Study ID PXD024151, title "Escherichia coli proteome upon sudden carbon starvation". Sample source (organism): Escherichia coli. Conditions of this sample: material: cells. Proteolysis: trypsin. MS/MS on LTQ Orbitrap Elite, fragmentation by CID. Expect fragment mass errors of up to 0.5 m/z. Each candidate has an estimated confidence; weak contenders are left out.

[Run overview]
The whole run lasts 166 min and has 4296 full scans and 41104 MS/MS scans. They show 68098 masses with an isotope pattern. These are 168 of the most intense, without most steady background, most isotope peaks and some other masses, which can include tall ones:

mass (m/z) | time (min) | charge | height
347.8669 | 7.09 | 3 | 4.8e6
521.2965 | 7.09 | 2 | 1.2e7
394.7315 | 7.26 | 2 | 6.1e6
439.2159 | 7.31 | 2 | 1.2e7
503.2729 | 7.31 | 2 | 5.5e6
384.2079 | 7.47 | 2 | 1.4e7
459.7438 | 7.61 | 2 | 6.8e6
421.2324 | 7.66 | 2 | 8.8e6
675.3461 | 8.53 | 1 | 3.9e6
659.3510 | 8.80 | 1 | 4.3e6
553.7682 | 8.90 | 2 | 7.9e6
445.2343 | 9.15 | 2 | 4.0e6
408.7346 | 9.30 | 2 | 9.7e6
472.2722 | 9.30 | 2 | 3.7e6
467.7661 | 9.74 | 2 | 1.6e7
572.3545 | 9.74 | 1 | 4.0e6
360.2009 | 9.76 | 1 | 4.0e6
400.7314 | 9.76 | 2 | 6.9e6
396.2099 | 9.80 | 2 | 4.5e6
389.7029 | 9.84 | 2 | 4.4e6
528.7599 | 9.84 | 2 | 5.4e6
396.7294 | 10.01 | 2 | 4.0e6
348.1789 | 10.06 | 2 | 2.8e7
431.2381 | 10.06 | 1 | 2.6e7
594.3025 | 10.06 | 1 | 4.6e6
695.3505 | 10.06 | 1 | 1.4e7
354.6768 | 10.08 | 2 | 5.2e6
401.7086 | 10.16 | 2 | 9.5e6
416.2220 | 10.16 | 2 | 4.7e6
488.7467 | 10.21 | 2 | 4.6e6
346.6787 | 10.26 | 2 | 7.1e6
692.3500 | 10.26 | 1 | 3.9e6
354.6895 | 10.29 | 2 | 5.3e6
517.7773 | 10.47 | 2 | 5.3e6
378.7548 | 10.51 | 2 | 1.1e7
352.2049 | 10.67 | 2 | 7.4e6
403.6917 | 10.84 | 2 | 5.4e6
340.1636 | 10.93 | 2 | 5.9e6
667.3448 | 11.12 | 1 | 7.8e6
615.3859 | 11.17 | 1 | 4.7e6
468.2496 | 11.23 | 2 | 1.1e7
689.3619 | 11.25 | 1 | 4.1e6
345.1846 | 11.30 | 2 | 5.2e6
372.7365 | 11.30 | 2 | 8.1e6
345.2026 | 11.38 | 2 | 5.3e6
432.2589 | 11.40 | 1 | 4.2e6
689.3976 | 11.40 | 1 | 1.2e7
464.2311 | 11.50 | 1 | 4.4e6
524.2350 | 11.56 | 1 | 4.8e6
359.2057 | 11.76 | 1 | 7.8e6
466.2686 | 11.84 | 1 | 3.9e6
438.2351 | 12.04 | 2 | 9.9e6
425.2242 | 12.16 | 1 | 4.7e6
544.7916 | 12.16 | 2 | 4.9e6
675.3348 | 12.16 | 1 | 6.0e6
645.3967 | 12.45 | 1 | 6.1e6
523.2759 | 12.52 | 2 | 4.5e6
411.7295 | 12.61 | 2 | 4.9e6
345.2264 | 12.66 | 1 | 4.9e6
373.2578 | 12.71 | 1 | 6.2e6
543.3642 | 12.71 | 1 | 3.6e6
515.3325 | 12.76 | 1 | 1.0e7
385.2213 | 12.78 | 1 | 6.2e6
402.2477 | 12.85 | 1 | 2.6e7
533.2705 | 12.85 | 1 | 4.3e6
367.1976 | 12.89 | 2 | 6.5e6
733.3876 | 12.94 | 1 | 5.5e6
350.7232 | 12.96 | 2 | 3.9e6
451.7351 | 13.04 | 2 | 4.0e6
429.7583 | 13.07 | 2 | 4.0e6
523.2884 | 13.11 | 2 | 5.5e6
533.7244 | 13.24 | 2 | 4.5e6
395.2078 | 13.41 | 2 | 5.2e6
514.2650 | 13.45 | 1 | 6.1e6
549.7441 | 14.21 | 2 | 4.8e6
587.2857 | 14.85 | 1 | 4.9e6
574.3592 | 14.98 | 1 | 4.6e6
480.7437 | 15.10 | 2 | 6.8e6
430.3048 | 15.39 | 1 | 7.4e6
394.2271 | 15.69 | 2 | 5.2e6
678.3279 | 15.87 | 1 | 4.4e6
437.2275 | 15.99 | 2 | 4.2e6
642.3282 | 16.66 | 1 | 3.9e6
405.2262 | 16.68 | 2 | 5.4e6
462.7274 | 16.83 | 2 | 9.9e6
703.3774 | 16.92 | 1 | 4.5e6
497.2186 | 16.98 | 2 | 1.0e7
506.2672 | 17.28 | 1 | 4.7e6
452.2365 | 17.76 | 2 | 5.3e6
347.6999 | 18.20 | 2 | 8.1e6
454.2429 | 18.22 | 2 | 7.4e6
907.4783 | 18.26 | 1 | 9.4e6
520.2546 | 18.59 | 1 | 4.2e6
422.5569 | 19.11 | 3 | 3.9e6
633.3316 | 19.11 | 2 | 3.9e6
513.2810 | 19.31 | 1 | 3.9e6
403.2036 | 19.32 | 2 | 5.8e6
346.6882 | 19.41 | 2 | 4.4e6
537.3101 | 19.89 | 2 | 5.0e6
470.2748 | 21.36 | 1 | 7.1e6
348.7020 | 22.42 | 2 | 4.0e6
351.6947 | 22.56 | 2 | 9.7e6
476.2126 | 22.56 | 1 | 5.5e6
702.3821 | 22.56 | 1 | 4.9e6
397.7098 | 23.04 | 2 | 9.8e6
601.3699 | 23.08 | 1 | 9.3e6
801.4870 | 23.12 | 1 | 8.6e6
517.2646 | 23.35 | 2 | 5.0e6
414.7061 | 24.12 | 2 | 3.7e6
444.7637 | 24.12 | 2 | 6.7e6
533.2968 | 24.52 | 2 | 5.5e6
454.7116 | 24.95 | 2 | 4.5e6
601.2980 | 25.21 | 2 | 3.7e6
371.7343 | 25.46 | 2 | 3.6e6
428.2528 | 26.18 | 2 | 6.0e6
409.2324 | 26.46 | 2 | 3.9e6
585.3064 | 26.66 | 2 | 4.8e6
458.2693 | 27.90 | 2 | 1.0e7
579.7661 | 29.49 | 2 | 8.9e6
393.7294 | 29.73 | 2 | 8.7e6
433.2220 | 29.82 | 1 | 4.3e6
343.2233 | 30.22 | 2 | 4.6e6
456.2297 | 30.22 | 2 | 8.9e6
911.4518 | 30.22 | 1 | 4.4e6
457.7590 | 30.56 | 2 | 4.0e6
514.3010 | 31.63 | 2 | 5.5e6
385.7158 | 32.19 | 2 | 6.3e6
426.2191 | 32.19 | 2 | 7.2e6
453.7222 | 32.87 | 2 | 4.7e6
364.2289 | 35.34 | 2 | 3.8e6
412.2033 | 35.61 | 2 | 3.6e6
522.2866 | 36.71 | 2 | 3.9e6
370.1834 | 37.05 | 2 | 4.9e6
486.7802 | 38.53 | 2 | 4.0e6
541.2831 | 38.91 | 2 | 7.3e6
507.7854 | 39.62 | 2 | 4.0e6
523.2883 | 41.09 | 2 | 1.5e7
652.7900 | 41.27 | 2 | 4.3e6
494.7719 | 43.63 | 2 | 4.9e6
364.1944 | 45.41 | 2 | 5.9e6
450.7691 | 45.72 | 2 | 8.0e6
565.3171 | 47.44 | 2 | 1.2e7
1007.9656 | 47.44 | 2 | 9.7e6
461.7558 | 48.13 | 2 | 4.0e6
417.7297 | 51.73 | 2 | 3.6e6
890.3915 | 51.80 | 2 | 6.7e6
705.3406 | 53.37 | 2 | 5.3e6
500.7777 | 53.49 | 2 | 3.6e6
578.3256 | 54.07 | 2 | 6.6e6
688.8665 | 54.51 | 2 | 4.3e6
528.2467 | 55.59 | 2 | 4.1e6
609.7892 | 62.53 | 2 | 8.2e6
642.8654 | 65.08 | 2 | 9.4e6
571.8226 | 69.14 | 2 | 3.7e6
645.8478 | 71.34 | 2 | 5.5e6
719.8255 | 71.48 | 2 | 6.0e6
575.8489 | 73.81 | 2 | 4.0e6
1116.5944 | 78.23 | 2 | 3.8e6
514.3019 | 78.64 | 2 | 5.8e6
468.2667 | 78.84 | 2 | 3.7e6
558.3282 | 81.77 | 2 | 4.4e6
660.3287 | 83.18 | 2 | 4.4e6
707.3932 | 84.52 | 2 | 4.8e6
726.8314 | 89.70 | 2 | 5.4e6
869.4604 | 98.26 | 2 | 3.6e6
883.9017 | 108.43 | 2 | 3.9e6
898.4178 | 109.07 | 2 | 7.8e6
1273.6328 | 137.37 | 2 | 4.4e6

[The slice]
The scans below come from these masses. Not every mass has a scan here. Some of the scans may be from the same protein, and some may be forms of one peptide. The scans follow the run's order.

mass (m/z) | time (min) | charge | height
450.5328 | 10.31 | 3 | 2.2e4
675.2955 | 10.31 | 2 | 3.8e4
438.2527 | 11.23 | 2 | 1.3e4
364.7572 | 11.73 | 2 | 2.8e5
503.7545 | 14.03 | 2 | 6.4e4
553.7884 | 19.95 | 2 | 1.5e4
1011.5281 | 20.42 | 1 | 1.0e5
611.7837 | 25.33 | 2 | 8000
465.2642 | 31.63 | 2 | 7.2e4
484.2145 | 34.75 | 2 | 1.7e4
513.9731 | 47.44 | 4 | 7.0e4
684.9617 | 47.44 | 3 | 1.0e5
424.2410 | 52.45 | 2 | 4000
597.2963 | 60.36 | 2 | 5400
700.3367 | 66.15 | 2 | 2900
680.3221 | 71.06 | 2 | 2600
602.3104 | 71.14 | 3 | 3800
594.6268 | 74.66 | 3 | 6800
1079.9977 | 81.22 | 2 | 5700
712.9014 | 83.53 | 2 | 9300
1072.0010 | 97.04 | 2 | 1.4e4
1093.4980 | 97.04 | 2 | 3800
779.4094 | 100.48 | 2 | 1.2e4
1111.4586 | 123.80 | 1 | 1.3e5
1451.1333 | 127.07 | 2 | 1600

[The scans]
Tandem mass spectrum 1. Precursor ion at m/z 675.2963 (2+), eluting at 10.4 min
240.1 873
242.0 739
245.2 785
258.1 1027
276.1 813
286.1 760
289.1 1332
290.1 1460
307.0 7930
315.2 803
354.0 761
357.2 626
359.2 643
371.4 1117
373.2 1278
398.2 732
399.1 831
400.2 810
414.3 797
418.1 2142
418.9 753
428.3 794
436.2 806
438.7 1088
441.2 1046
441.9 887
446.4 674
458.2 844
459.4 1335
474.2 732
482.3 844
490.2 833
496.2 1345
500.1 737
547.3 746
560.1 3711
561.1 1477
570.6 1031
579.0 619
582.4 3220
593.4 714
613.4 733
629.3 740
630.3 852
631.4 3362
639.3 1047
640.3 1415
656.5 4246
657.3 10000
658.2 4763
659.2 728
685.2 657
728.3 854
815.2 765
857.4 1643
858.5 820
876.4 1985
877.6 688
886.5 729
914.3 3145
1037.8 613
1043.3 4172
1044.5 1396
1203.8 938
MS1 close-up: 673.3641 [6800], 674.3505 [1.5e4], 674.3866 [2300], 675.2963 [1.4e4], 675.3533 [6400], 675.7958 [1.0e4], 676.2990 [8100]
Matches:
* ADGDDNRAVEC(cam)K - 99%
From: Uncharacterized protein YfeY (yfeY, P76537)
Fragment assignments: 289.1: y2-H2O | 307.0: y2 | 359.2: b4 | 418.1: y3-H2O | 418.9: y3-H2O M+1 | 436.2: y3 | 438.7: y7 2+ | 474.2: b5 | 496.2: y8 2+ | 582.4: y10 2+ | 815.2: b8 | 876.4: y7 | 877.6: y7 M+1 | 914.3: b9 | 1043.3: b10 | 1044.5: b10 M+1

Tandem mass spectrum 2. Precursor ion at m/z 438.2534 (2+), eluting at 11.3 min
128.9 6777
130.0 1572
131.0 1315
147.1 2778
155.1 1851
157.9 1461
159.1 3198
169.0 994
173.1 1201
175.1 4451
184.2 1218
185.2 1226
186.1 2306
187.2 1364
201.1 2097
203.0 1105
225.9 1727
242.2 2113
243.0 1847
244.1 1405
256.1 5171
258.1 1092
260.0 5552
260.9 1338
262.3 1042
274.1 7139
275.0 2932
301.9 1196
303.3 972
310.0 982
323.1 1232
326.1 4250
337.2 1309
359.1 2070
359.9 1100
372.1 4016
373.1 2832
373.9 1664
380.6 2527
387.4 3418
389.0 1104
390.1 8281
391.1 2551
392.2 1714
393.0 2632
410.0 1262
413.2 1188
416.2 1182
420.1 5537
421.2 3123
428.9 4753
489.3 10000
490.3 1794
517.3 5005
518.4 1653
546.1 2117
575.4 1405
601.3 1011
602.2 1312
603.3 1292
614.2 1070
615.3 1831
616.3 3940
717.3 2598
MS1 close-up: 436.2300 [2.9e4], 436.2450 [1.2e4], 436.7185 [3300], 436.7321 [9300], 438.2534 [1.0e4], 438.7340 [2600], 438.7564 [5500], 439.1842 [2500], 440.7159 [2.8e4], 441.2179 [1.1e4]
Matches:
* ASDLVSRK - 99%
From: Protein rof (rof, P0AFW8)
Fragment assignments: 147.1: y1 | 159.1: b2 | 256.1: b3-H2O | 274.1: b3 | 301.9: y5 2+ | 303.3: y2 | 390.1: y3 | 391.1: y3 M+1 | 489.3: y4 | 490.3: y4 M+1 | 717.3: y6

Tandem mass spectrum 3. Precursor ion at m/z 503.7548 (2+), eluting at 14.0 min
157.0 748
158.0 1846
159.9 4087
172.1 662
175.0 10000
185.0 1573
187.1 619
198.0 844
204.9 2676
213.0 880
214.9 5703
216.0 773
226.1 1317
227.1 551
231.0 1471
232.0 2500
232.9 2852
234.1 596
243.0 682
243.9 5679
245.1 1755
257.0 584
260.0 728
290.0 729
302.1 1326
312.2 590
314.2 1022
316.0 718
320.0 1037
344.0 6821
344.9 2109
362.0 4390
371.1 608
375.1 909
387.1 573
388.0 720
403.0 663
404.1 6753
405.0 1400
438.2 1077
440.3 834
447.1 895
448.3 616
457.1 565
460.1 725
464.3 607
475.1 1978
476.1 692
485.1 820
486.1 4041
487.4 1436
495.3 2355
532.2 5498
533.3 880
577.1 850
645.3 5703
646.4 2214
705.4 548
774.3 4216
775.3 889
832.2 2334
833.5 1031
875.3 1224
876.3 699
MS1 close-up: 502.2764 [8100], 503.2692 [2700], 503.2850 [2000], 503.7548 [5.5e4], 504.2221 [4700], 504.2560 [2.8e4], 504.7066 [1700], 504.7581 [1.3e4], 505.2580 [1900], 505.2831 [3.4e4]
Matches:
* MTELKNDR - 99%
From: Uroporphyrinogen decarboxylase (hemE, Q8X6X5)
Fragment assignments: 157.0: y1-H2O | 158.0: y1-NH3 | 175.0: y1 | 232.9: b2 | 290.0: y2 | 302.1: b5 2+ | 344.0: b3-H2O | 362.0: b3 | 387.1: y3-NH3 | 404.1: y3 | 405.0: y3 M+1 | 438.2: y7 2+ | 457.1: b4-H2O | 475.1: b4 | 476.1: b4 M+1 | 532.2: y4 | 533.3: y4 M+1 | 645.3: y5 | 646.4: y5 M+1 | 774.3: y6 | 775.3: y6 M+1 | 832.2: b7 | 875.3: y7 | 876.3: y7 M+1

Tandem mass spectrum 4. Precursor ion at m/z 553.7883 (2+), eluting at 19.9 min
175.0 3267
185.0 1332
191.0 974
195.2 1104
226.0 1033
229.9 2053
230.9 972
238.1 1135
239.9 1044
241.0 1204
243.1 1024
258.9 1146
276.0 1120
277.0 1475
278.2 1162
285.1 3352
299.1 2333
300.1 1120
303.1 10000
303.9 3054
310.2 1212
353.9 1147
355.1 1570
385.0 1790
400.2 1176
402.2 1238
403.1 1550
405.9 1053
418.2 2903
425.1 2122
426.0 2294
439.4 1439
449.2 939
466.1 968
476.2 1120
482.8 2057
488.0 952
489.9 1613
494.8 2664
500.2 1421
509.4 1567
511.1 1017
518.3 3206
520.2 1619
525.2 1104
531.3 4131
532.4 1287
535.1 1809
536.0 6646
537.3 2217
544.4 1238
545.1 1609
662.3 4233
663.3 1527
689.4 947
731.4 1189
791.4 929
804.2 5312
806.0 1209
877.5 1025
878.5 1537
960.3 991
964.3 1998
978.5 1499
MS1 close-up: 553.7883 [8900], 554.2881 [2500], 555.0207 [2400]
Matches:
* AASSQMLDRK - 99%
From: Respiratory nitrate reductase 1 gamma chain (narI, P11350)
Fragment assignments: 229.9: b3 | 285.1: y2-H2O | 299.1: b4-H2O | 303.1: y2 | 418.2: y3 | 482.8: y8 2+ | 518.3: y9 2+ | 531.3: y4 | 532.4: y4 M+1 | 662.3: y5 | 663.3: y5 M+1 | 804.2: b8 | 877.5: y7 | 960.3: b9 | 964.3: y8

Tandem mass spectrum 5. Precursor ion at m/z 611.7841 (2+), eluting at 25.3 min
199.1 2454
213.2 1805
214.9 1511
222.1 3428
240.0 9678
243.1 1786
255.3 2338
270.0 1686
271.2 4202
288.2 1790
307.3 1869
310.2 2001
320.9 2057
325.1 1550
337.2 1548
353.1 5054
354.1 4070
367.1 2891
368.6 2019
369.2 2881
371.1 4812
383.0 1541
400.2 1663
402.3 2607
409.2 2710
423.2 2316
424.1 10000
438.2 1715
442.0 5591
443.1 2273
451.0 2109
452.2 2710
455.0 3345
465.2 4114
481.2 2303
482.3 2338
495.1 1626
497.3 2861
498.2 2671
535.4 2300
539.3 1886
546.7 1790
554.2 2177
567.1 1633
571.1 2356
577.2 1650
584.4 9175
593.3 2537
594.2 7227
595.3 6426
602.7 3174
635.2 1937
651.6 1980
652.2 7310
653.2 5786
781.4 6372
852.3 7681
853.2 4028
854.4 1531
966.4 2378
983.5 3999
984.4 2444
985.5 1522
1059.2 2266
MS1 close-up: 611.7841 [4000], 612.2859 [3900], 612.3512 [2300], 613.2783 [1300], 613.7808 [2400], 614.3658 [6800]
Matches:
* (pyro)-QKMAENNGGYK - 99%
From: Fructose-bisphosphate aldolase class 1 (fbaB, P0A991)
Fragment assignments: 222.1: b2-H2O | 240.0: b2 | 310.2: y2 | 353.1: b3-H2O | 367.1: y3 | 371.1: b3 | 400.2: b7 2+ | 424.1: y4 | 554.2: b5-NH3 | 571.1: b5 | 602.7: precursor-H2O 2+ | 635.2: y6-NH3 | 652.2: y6 | 781.4: y7 | 852.3: y8 | 853.2: y8 M+1 | 983.5: y9 | 984.4: y9 M+1

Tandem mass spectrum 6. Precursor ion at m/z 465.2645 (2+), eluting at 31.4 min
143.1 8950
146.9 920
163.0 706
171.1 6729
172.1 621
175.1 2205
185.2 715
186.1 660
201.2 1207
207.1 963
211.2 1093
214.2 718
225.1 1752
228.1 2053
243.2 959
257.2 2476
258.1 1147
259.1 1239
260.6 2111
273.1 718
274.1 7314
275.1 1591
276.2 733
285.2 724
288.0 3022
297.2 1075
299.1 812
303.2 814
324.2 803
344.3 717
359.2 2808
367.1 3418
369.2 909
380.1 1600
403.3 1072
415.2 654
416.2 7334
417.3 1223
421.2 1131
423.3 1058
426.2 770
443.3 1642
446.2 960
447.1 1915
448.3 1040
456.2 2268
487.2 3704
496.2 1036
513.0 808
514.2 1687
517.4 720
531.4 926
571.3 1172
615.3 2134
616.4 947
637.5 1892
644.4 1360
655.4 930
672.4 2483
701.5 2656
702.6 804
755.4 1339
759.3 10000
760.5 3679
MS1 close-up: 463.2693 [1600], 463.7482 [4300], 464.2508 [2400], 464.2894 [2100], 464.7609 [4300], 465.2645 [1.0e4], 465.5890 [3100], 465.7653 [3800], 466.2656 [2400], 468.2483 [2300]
Matches: unassigned

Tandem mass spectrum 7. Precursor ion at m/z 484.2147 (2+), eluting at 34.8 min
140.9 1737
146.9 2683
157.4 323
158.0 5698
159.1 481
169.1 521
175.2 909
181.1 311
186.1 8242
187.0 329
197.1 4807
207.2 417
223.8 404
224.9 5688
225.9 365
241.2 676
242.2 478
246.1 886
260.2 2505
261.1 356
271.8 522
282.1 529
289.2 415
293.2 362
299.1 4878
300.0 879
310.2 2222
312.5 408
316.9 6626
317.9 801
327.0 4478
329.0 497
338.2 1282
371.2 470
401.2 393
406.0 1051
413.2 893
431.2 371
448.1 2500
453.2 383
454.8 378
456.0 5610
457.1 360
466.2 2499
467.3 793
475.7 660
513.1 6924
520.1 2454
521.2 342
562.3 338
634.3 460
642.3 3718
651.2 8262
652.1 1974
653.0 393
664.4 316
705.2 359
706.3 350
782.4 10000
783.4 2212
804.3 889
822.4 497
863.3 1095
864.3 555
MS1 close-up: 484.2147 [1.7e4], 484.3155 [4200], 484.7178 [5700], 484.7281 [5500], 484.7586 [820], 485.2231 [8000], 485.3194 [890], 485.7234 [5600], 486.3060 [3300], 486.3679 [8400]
Matches:
* NAMMNC(cam)VK - 99%
From: Type I restriction enzyme EcoKI specificity subunit (hsdS, P05719)
Fragment assignments: 146.9: y1 | 158.0: a2 | 169.1: b2-NH3 | 186.1: b2 | 246.1: y2 | 299.1: b3-H2O | 316.9: b3 | 406.0: y3 | 431.2: b4-NH3 | 448.1: b4 | 520.1: y4 | 521.2: y4 M+1 | 562.3: b5 | 651.2: y5 | 652.1: y5 M+1 | 705.2: b6-NH3 | 782.4: y6 | 783.4: y6 M+1 | 804.3: b7-NH3

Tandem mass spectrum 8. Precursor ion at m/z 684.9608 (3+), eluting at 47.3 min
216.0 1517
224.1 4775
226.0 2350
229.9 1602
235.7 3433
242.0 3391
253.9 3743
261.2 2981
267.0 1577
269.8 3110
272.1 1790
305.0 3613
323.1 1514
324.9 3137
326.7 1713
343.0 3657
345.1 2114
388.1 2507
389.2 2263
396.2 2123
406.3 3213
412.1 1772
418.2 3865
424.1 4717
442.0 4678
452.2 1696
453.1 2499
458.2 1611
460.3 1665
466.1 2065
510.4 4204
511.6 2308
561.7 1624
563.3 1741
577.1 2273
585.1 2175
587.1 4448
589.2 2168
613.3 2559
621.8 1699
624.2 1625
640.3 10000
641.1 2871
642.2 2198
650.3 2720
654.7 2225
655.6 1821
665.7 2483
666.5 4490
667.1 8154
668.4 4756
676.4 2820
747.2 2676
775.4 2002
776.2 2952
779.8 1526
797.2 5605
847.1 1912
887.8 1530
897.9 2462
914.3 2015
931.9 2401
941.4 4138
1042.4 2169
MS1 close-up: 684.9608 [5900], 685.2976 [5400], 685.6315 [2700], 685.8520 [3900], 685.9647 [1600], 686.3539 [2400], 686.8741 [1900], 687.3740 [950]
Matches:
* NHAHDSIGC(cam)C(cam)C(cam)SDKVHR - 90%
From: Mannosylglycerate hydrolase (mngB, P54746)
Fragment assignments: 224.1: a2 | 323.1: b3 | 388.1: b7 2+ | 460.3: b4 | 577.1: b10 2+ | 640.3: y10 2+ | 775.4: b7 | 797.2: y13 2+

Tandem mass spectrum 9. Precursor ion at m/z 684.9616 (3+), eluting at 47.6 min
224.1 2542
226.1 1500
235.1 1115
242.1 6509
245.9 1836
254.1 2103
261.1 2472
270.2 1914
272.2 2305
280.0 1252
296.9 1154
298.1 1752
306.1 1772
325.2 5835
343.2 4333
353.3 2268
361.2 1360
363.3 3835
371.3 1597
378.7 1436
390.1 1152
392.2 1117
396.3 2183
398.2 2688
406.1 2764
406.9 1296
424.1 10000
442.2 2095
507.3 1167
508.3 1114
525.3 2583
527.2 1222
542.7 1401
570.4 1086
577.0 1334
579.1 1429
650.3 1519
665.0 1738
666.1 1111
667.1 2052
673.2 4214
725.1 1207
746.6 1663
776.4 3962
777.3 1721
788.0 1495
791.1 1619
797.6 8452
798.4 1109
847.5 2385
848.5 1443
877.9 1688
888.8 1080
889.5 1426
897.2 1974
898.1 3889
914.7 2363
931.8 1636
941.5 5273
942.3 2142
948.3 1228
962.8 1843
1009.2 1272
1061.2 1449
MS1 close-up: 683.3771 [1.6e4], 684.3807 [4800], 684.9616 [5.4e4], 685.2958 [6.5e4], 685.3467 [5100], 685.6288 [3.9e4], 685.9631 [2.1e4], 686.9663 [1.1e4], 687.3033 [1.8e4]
Matches:
* NHAHDSIGC(cam)C(cam)C(cam)SDKVHR - 90%
From: Mannosylglycerate hydrolase (mngB, P54746)
Fragment assignments: 224.1: a2 | 235.1: b2-NH3 | 306.1: b3-NH3 | 371.3: y6 2+ | 442.2: b4-H2O | 577.0: b10 2+ | 797.6: y13 2+

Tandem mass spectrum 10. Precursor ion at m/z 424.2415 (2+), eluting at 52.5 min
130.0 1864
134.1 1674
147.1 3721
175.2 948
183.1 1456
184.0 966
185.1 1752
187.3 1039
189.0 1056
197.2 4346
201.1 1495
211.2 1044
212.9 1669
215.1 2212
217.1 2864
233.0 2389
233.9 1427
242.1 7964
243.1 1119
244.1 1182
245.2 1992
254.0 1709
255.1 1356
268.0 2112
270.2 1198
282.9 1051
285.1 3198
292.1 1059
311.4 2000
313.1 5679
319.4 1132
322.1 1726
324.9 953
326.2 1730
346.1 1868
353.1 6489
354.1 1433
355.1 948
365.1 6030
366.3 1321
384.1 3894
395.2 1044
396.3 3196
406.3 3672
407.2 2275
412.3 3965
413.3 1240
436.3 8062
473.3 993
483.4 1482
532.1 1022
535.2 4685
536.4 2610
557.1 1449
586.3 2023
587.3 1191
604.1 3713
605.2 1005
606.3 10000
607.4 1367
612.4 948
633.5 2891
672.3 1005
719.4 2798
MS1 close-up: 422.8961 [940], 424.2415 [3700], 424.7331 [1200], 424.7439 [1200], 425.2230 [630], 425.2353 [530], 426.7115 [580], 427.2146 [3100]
Matches:
* AGLAVASMK - 99%
From: L-fucose isomerase (fucI, Q8X6R5)
Fragment assignments: 130.0: y1-NH3 | 147.1: y1 | 242.1: b3 | 313.1: b4 | 365.1: y3 | 412.3: b5 | 413.3: b5 M+1 | 436.3: y4 | 535.2: y5 | 606.3: y6 | 607.4: y6 M+1 | 719.4: y7

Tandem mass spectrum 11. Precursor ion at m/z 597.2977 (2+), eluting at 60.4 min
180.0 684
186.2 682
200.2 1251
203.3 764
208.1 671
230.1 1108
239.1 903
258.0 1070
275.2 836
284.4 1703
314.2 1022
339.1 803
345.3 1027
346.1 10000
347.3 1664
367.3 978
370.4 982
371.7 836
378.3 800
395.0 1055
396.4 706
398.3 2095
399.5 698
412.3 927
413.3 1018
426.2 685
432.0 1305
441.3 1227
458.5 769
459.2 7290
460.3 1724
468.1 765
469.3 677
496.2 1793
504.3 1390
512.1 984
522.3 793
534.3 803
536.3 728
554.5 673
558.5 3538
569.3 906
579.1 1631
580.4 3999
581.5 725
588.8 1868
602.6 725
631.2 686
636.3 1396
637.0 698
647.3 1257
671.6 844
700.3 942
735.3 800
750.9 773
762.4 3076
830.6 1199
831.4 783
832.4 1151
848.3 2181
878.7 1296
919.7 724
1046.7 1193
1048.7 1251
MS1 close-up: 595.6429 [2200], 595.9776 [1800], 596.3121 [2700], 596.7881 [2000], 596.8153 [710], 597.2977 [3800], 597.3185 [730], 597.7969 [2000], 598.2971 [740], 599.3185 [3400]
Matches:
* DSNDGFVIAQK - 99%
From: ATP-dependent DNA helicase RecG (recG, Q8XD86)
Fragment assignments: 275.2: y2 | 346.1: y3 | 432.0: b4 | 459.2: y4 | 460.3: y4 M+1 | 496.2: y9 2+ | 558.5: y5 | 636.3: b6 | 735.3: b7 | 762.4: y7 | 848.3: b8

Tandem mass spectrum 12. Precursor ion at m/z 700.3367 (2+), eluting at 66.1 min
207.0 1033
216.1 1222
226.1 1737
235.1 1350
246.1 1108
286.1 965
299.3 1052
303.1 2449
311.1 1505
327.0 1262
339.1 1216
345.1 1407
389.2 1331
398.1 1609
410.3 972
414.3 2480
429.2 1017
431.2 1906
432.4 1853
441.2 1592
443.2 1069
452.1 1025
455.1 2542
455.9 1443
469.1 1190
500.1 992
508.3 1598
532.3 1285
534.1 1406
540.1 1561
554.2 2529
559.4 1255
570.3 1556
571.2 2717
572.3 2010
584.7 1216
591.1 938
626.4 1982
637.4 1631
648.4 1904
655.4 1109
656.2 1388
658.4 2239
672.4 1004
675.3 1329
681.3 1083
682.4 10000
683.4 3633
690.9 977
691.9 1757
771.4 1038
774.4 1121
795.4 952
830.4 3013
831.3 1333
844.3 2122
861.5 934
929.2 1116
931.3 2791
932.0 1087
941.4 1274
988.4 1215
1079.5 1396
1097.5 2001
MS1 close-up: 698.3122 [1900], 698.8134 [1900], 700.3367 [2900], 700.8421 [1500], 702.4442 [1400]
Matches:
* SFYATGDNLQGAR - 99%
From: Autoinducer 2 import system permease protein LsrC (lsrC, Q8XAY8)
Fragment assignments: 207.0: a2 | 235.1: b2 | 246.1: y2 | 286.1: y3-NH3 | 303.1: y3 | 398.1: b3 | 431.2: y4 | 441.2: a4 | 469.1: b4 | 570.3: b5 | 658.4: y6 | 830.4: y8 | 831.3: y8 M+1 | 931.3: y9 | 1079.5: b10-H2O | 1097.5: b10

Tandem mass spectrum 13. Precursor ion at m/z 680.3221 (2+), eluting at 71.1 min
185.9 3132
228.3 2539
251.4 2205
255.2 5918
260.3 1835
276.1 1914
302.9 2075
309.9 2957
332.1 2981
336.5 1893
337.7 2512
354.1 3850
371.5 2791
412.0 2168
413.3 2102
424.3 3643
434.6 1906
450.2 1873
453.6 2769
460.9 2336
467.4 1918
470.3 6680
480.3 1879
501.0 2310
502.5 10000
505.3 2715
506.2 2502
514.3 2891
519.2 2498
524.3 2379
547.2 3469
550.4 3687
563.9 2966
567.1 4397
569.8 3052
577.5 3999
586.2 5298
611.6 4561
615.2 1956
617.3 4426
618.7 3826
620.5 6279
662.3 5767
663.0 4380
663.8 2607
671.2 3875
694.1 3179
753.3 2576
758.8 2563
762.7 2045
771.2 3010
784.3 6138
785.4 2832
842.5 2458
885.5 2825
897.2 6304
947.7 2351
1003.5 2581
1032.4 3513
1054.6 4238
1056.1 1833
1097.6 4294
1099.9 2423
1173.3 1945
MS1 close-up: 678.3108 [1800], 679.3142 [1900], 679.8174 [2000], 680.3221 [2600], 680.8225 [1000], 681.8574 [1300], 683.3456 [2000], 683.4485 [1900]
Matches: not identified

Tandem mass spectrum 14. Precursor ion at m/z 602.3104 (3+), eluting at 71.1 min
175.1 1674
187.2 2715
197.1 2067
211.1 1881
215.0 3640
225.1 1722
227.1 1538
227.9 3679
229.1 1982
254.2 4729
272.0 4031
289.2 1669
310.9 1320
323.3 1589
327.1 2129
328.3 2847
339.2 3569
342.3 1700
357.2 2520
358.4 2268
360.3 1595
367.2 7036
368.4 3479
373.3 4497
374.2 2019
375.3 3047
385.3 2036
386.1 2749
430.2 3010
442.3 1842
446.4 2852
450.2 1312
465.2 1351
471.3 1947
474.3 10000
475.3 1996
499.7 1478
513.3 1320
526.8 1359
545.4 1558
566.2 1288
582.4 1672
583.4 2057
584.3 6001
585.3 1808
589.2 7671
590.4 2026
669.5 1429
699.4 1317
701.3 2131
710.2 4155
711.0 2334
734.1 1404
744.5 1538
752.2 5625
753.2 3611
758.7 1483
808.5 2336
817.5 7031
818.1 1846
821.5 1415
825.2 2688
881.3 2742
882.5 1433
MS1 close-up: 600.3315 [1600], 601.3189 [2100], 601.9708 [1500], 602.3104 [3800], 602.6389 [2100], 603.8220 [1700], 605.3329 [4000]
Matches:
* GITINTSHVEYDTPTR selected as M+1 - 90%
* YYKAINIGFPNAYDR - 5%
The evidence is split between these peptides.
From: Elongation factor Tu (tufA, P0A6N3)
Fragment assignments, assuming the first: 175.1: y1 | 187.2: y3 2+ | 272.0: b3 | 373.3: y3 or y9 3+ | 474.3: y4 | 475.3: y4 M+1 | 526.8: b10 2+ | 589.2: y5 | 710.2: y12 2+ | 752.2: y6 | 817.5: y14 2+ | 881.3: y7 | 882.5: y7 M+1

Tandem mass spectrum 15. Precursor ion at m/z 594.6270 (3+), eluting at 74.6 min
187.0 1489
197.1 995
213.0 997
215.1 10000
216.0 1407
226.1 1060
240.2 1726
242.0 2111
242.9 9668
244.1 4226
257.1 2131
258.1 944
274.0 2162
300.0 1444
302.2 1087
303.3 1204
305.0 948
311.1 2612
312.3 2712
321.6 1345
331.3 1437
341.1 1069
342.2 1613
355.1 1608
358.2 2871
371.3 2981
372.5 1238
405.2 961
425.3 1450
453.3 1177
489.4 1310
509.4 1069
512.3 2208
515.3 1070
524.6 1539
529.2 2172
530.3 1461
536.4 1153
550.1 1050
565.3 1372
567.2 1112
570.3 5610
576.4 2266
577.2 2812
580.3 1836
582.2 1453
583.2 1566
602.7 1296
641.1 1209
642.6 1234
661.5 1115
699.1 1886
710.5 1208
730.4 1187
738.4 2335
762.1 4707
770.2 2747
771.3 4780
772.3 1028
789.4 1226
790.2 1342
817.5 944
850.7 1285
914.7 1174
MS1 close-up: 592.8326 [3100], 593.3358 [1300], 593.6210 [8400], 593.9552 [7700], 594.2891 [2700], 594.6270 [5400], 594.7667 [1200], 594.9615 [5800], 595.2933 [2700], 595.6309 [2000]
Matches:
* IEQQAAEQGWESLHR - 99%
From: tRNA dimethylallyltransferase (miaA, Q8XDN3)
Fragment assignments: 215.1: a2 | 242.9: b2 | 312.3: y2 | 371.3: b3 | 425.3: y3 | 512.3: y4 | 570.3: b5 | 642.6: y11 2+

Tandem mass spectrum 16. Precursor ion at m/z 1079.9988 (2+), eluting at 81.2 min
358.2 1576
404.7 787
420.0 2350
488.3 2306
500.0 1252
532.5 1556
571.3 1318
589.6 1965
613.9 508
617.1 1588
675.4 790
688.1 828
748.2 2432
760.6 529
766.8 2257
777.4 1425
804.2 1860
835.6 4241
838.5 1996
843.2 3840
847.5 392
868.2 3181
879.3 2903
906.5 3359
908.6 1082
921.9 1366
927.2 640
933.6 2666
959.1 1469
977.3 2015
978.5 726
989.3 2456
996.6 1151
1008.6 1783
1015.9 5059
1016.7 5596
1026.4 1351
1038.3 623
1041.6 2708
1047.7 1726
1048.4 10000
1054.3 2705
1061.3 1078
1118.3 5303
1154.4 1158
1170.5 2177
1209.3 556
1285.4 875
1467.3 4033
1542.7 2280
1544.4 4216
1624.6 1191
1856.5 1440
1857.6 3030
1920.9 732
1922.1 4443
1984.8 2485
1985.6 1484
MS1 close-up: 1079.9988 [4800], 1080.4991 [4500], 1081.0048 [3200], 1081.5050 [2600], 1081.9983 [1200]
Matches:
* (pyro)-QM(ox)LQEM(ox)GREPTPEELAER - 90%
From: RNA polymerase sigma factor RpoD (rpoD, P00579)
Fragment assignments: 358.2: y3-NH3 | 488.3: y4 | 500.0: b4 | 617.1: y5 | 748.2: a6 | 843.2: y7 | 927.2: y8-NH3 | 989.3: b8 | 1041.6: y9 | 1118.3: b9 | 1170.5: y10 | 1542.7: b13 | 1984.8: b17

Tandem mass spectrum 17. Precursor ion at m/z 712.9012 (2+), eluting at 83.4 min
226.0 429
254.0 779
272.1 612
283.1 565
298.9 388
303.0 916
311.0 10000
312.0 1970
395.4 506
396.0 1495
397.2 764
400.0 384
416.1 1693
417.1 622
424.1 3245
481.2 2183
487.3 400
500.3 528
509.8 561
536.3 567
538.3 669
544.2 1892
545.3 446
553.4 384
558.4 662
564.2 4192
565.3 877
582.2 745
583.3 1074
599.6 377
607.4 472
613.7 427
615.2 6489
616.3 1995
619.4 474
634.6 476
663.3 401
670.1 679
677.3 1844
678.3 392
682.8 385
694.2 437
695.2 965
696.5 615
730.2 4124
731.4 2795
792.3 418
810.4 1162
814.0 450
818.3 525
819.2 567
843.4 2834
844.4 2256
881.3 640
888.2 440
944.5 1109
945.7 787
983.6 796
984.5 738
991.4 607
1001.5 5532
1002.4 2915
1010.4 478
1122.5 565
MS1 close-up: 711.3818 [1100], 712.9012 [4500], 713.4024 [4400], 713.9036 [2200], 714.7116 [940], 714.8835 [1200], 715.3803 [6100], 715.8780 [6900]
Matches:
* (pyro)-QAQIGTIDAQIKR - 99%
From: Macrolide export protein MacA (macA, P75830)
Fragment assignments: 283.1: a3 | 303.0: y2 | 311.0: b3 | 396.0: a4 | 416.1: y3 | 417.1: y3 M+1 | 424.1: b4 | 481.2: b5 | 544.2: y4 | 545.3: y4 M+1 | 582.2: b6 | 615.2: y5 | 616.3: y5 M+1 | 677.3: b7-H2O | 695.2: b7 | 730.2: y6 | 792.3: b8-H2O | 810.4: b8 | 843.4: y7 | 881.3: b9 | 944.5: y8 | 991.4: b10-H2O | 1001.5: y9 | 1002.4: y9 M+1 | 1122.5: b11

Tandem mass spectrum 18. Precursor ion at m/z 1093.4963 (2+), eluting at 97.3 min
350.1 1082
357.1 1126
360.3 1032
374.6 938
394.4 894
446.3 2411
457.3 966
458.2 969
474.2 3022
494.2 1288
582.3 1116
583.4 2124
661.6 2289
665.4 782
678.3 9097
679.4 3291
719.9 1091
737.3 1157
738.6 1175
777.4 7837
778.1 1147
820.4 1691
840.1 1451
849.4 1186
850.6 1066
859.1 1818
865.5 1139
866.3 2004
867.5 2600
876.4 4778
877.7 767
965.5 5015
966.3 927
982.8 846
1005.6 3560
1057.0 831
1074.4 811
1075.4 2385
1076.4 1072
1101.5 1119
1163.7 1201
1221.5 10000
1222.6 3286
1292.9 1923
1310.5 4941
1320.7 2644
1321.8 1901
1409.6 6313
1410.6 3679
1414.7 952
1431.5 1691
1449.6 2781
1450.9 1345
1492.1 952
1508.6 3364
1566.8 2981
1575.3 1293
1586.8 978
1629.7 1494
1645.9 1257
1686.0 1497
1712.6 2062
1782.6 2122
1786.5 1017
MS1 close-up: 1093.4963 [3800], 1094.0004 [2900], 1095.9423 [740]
Matches:
* (pyro)-QNGSETHEVESEVVGFNGQR - 99%
From: Flagellum-specific ATP synthase (fliI, P52612)
Fragment assignments: 360.3: y3 | 457.3: y4-NH3 | 474.2: y4 | 582.3: b6-H2O or b11-H2O 2+ | 678.3: y6 | 679.4: y6 M+1 | 737.3: b7 | 777.4: y7 | 849.4: b8-NH3 | 866.3: b8 | 876.4: y8 | 965.5: b9 | 966.3: b9 M+1 | 1005.6: y9 | 1221.5: y11 | 1222.6: y11 M+1 | 1310.5: b12 | 1320.7: y12 | 1321.8: y12 M+1 | 1409.6: b13 | 1410.6: b13 M+1 | 1449.6: y13 | 1508.6: b14 | 1586.8: y14 | 1712.6: b16

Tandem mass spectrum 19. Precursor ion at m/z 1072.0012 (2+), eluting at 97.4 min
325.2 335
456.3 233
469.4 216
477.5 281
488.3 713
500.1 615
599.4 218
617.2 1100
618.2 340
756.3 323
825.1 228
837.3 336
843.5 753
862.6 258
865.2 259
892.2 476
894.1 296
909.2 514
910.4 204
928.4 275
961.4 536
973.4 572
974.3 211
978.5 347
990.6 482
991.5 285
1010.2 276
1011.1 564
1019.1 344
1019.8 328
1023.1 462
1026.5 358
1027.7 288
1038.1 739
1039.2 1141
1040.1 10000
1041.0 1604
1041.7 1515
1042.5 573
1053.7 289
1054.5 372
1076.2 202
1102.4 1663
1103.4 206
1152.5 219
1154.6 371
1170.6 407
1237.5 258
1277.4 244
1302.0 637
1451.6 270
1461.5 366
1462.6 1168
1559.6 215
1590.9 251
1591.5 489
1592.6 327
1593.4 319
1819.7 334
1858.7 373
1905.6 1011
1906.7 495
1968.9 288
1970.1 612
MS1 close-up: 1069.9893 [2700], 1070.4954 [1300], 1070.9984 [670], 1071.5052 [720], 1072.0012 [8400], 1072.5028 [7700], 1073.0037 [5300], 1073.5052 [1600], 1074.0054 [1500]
Against scan 16, this peptide measures about 16.00 Da lighter. The peaks in common include scan 16's y4, y5, y7, y9 and y10. Shifted by that mass: that scan's b8 to 973.4, b9 to 1102.4, b17 to 1968.9.
Matches:
* (pyro)-QMLQEM(ox)GREPTPEELAER - 50%
* (pyro)-QM(ox)LQEMGREPTPEELAER - 35%
The doubt is over which residue is modified.
From: RNA polymerase sigma factor RpoD (rpoD, P00579)
Fragment assignments, assuming the first: 456.3: a4 | 488.3: y4 | 599.4: y5-H2O | 617.2: y5 | 618.2: y5 M+1 | 843.5: y7 | 973.4: b8 | 974.3: b8 M+1 | 1041.7: y9 | 1042.5: y9 M+1 | 1102.4: b9 | 1103.4: b9 M+1 | 1152.5: y10-H2O | 1170.6: y10 | 1968.9: b17

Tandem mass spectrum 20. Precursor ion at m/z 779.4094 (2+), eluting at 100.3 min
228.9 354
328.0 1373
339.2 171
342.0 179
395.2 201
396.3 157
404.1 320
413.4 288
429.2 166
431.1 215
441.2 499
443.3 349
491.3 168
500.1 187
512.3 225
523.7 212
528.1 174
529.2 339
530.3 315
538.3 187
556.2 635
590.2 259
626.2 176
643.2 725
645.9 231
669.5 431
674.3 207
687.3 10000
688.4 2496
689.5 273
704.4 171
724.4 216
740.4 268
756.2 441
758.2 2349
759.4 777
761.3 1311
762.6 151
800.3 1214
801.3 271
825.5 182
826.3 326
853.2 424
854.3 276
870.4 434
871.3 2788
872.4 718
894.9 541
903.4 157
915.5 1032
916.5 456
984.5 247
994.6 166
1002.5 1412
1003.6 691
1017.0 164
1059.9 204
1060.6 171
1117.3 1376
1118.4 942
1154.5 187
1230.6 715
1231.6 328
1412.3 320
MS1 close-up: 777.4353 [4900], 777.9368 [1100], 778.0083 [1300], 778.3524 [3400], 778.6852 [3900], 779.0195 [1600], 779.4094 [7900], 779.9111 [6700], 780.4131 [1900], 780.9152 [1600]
Matches:
* IDVLDSDIPADTGVK - 99%
From: Uncharacterized protein YfeY (yfeY, P76537)
Fragment assignments: 328.0: b3 | 404.1: y4 | 441.2: b4 | 556.2: b5 | 590.2: y6 | 643.2: b6 | 687.3: y7 | 688.4: y7 M+1 | 740.4: b7-H2O | 758.2: b7 | 759.4: b7 M+1 | 800.3: y8 | 801.3: y8 M+1 | 853.2: b8-H2O | 854.3: b8-H2O M+1 | 871.3: b8 | 872.4: b8 M+1 | 915.5: y9 | 916.5: y9 M+1 | 984.5: y10-H2O | 1002.5: y10 | 1003.6: y10 M+1 | 1117.3: y11 | 1118.4: y11 M+1 | 1154.5: b11 | 1230.6: y12 | 1231.6: y12 M+1

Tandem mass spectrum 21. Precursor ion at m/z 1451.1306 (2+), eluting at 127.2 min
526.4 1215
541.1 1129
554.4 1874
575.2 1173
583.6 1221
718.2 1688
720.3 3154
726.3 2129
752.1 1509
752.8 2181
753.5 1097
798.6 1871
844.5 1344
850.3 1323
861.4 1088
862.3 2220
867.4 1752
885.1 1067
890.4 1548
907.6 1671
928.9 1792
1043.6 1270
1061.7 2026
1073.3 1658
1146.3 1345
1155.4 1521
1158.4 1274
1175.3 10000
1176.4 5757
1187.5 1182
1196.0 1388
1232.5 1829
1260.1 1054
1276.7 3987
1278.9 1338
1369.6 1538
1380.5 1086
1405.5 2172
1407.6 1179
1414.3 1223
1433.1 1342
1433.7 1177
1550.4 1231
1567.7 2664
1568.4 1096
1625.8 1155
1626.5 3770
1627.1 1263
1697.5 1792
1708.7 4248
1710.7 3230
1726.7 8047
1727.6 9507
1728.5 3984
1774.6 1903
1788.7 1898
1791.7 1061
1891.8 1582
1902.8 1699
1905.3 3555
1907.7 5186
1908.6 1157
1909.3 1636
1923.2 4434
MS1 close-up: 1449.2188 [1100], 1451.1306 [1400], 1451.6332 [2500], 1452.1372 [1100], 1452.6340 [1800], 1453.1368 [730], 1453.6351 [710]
Matches: no reliable match

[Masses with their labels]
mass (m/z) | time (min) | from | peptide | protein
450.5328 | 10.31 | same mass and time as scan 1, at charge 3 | ADGDDNRAVEC(cam)K | yfeY
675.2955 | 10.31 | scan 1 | ADGDDNRAVEC(cam)K | yfeY
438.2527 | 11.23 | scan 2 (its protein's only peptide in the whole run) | ASDLVSRK | rof (rests on one peptide)
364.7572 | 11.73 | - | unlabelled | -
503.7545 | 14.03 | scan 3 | MTELKNDR | hemE
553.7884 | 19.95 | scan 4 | AASSQMLDRK | narI
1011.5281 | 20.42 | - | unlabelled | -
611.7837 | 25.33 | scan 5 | (pyro)-QKMAENNGGYK | fbaB
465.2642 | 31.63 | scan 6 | unlabelled | -
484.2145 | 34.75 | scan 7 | NAMMNC(cam)VK | hsdS
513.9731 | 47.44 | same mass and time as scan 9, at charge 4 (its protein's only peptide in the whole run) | NHAHDSIGC(cam)C(cam)C(cam)SDKVHR | mngB (rests on one peptide)
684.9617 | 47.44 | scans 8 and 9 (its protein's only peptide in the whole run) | NHAHDSIGC(cam)C(cam)C(cam)SDKVHR | mngB (rests on one peptide)
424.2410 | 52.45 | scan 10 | AGLAVASMK | fucI
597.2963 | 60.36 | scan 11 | DSNDGFVIAQK | recG
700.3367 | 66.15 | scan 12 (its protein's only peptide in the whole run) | SFYATGDNLQGAR | lsrC (rests on one peptide)
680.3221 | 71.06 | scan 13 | unlabelled | -
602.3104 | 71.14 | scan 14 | GITINTSHVEYDTPTR selected as M+1 | tufA
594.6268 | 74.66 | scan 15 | IEQQAAEQGWESLHR | miaA
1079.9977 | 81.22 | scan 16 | (pyro)-QM(ox)LQEM(ox)GREPTPEELAER | rpoD
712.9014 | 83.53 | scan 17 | (pyro)-QAQIGTIDAQIKR | macA
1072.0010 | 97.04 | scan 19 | (pyro)-QMLQEM(ox)GREPTPEELAER (site uncertain) | rpoD
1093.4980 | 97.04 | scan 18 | (pyro)-QNGSETHEVESEVVGFNGQR | fliI
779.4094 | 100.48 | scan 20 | IDVLDSDIPADTGVK | yfeY
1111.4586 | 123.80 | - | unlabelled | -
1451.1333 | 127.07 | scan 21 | unlabelled | -

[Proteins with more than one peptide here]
- Scans 1 and 20: 2 peptides of Uncharacterized protein YfeY (yfeY, P76537). These scans cover residues 107-121 and 140-151 of its 191 residues.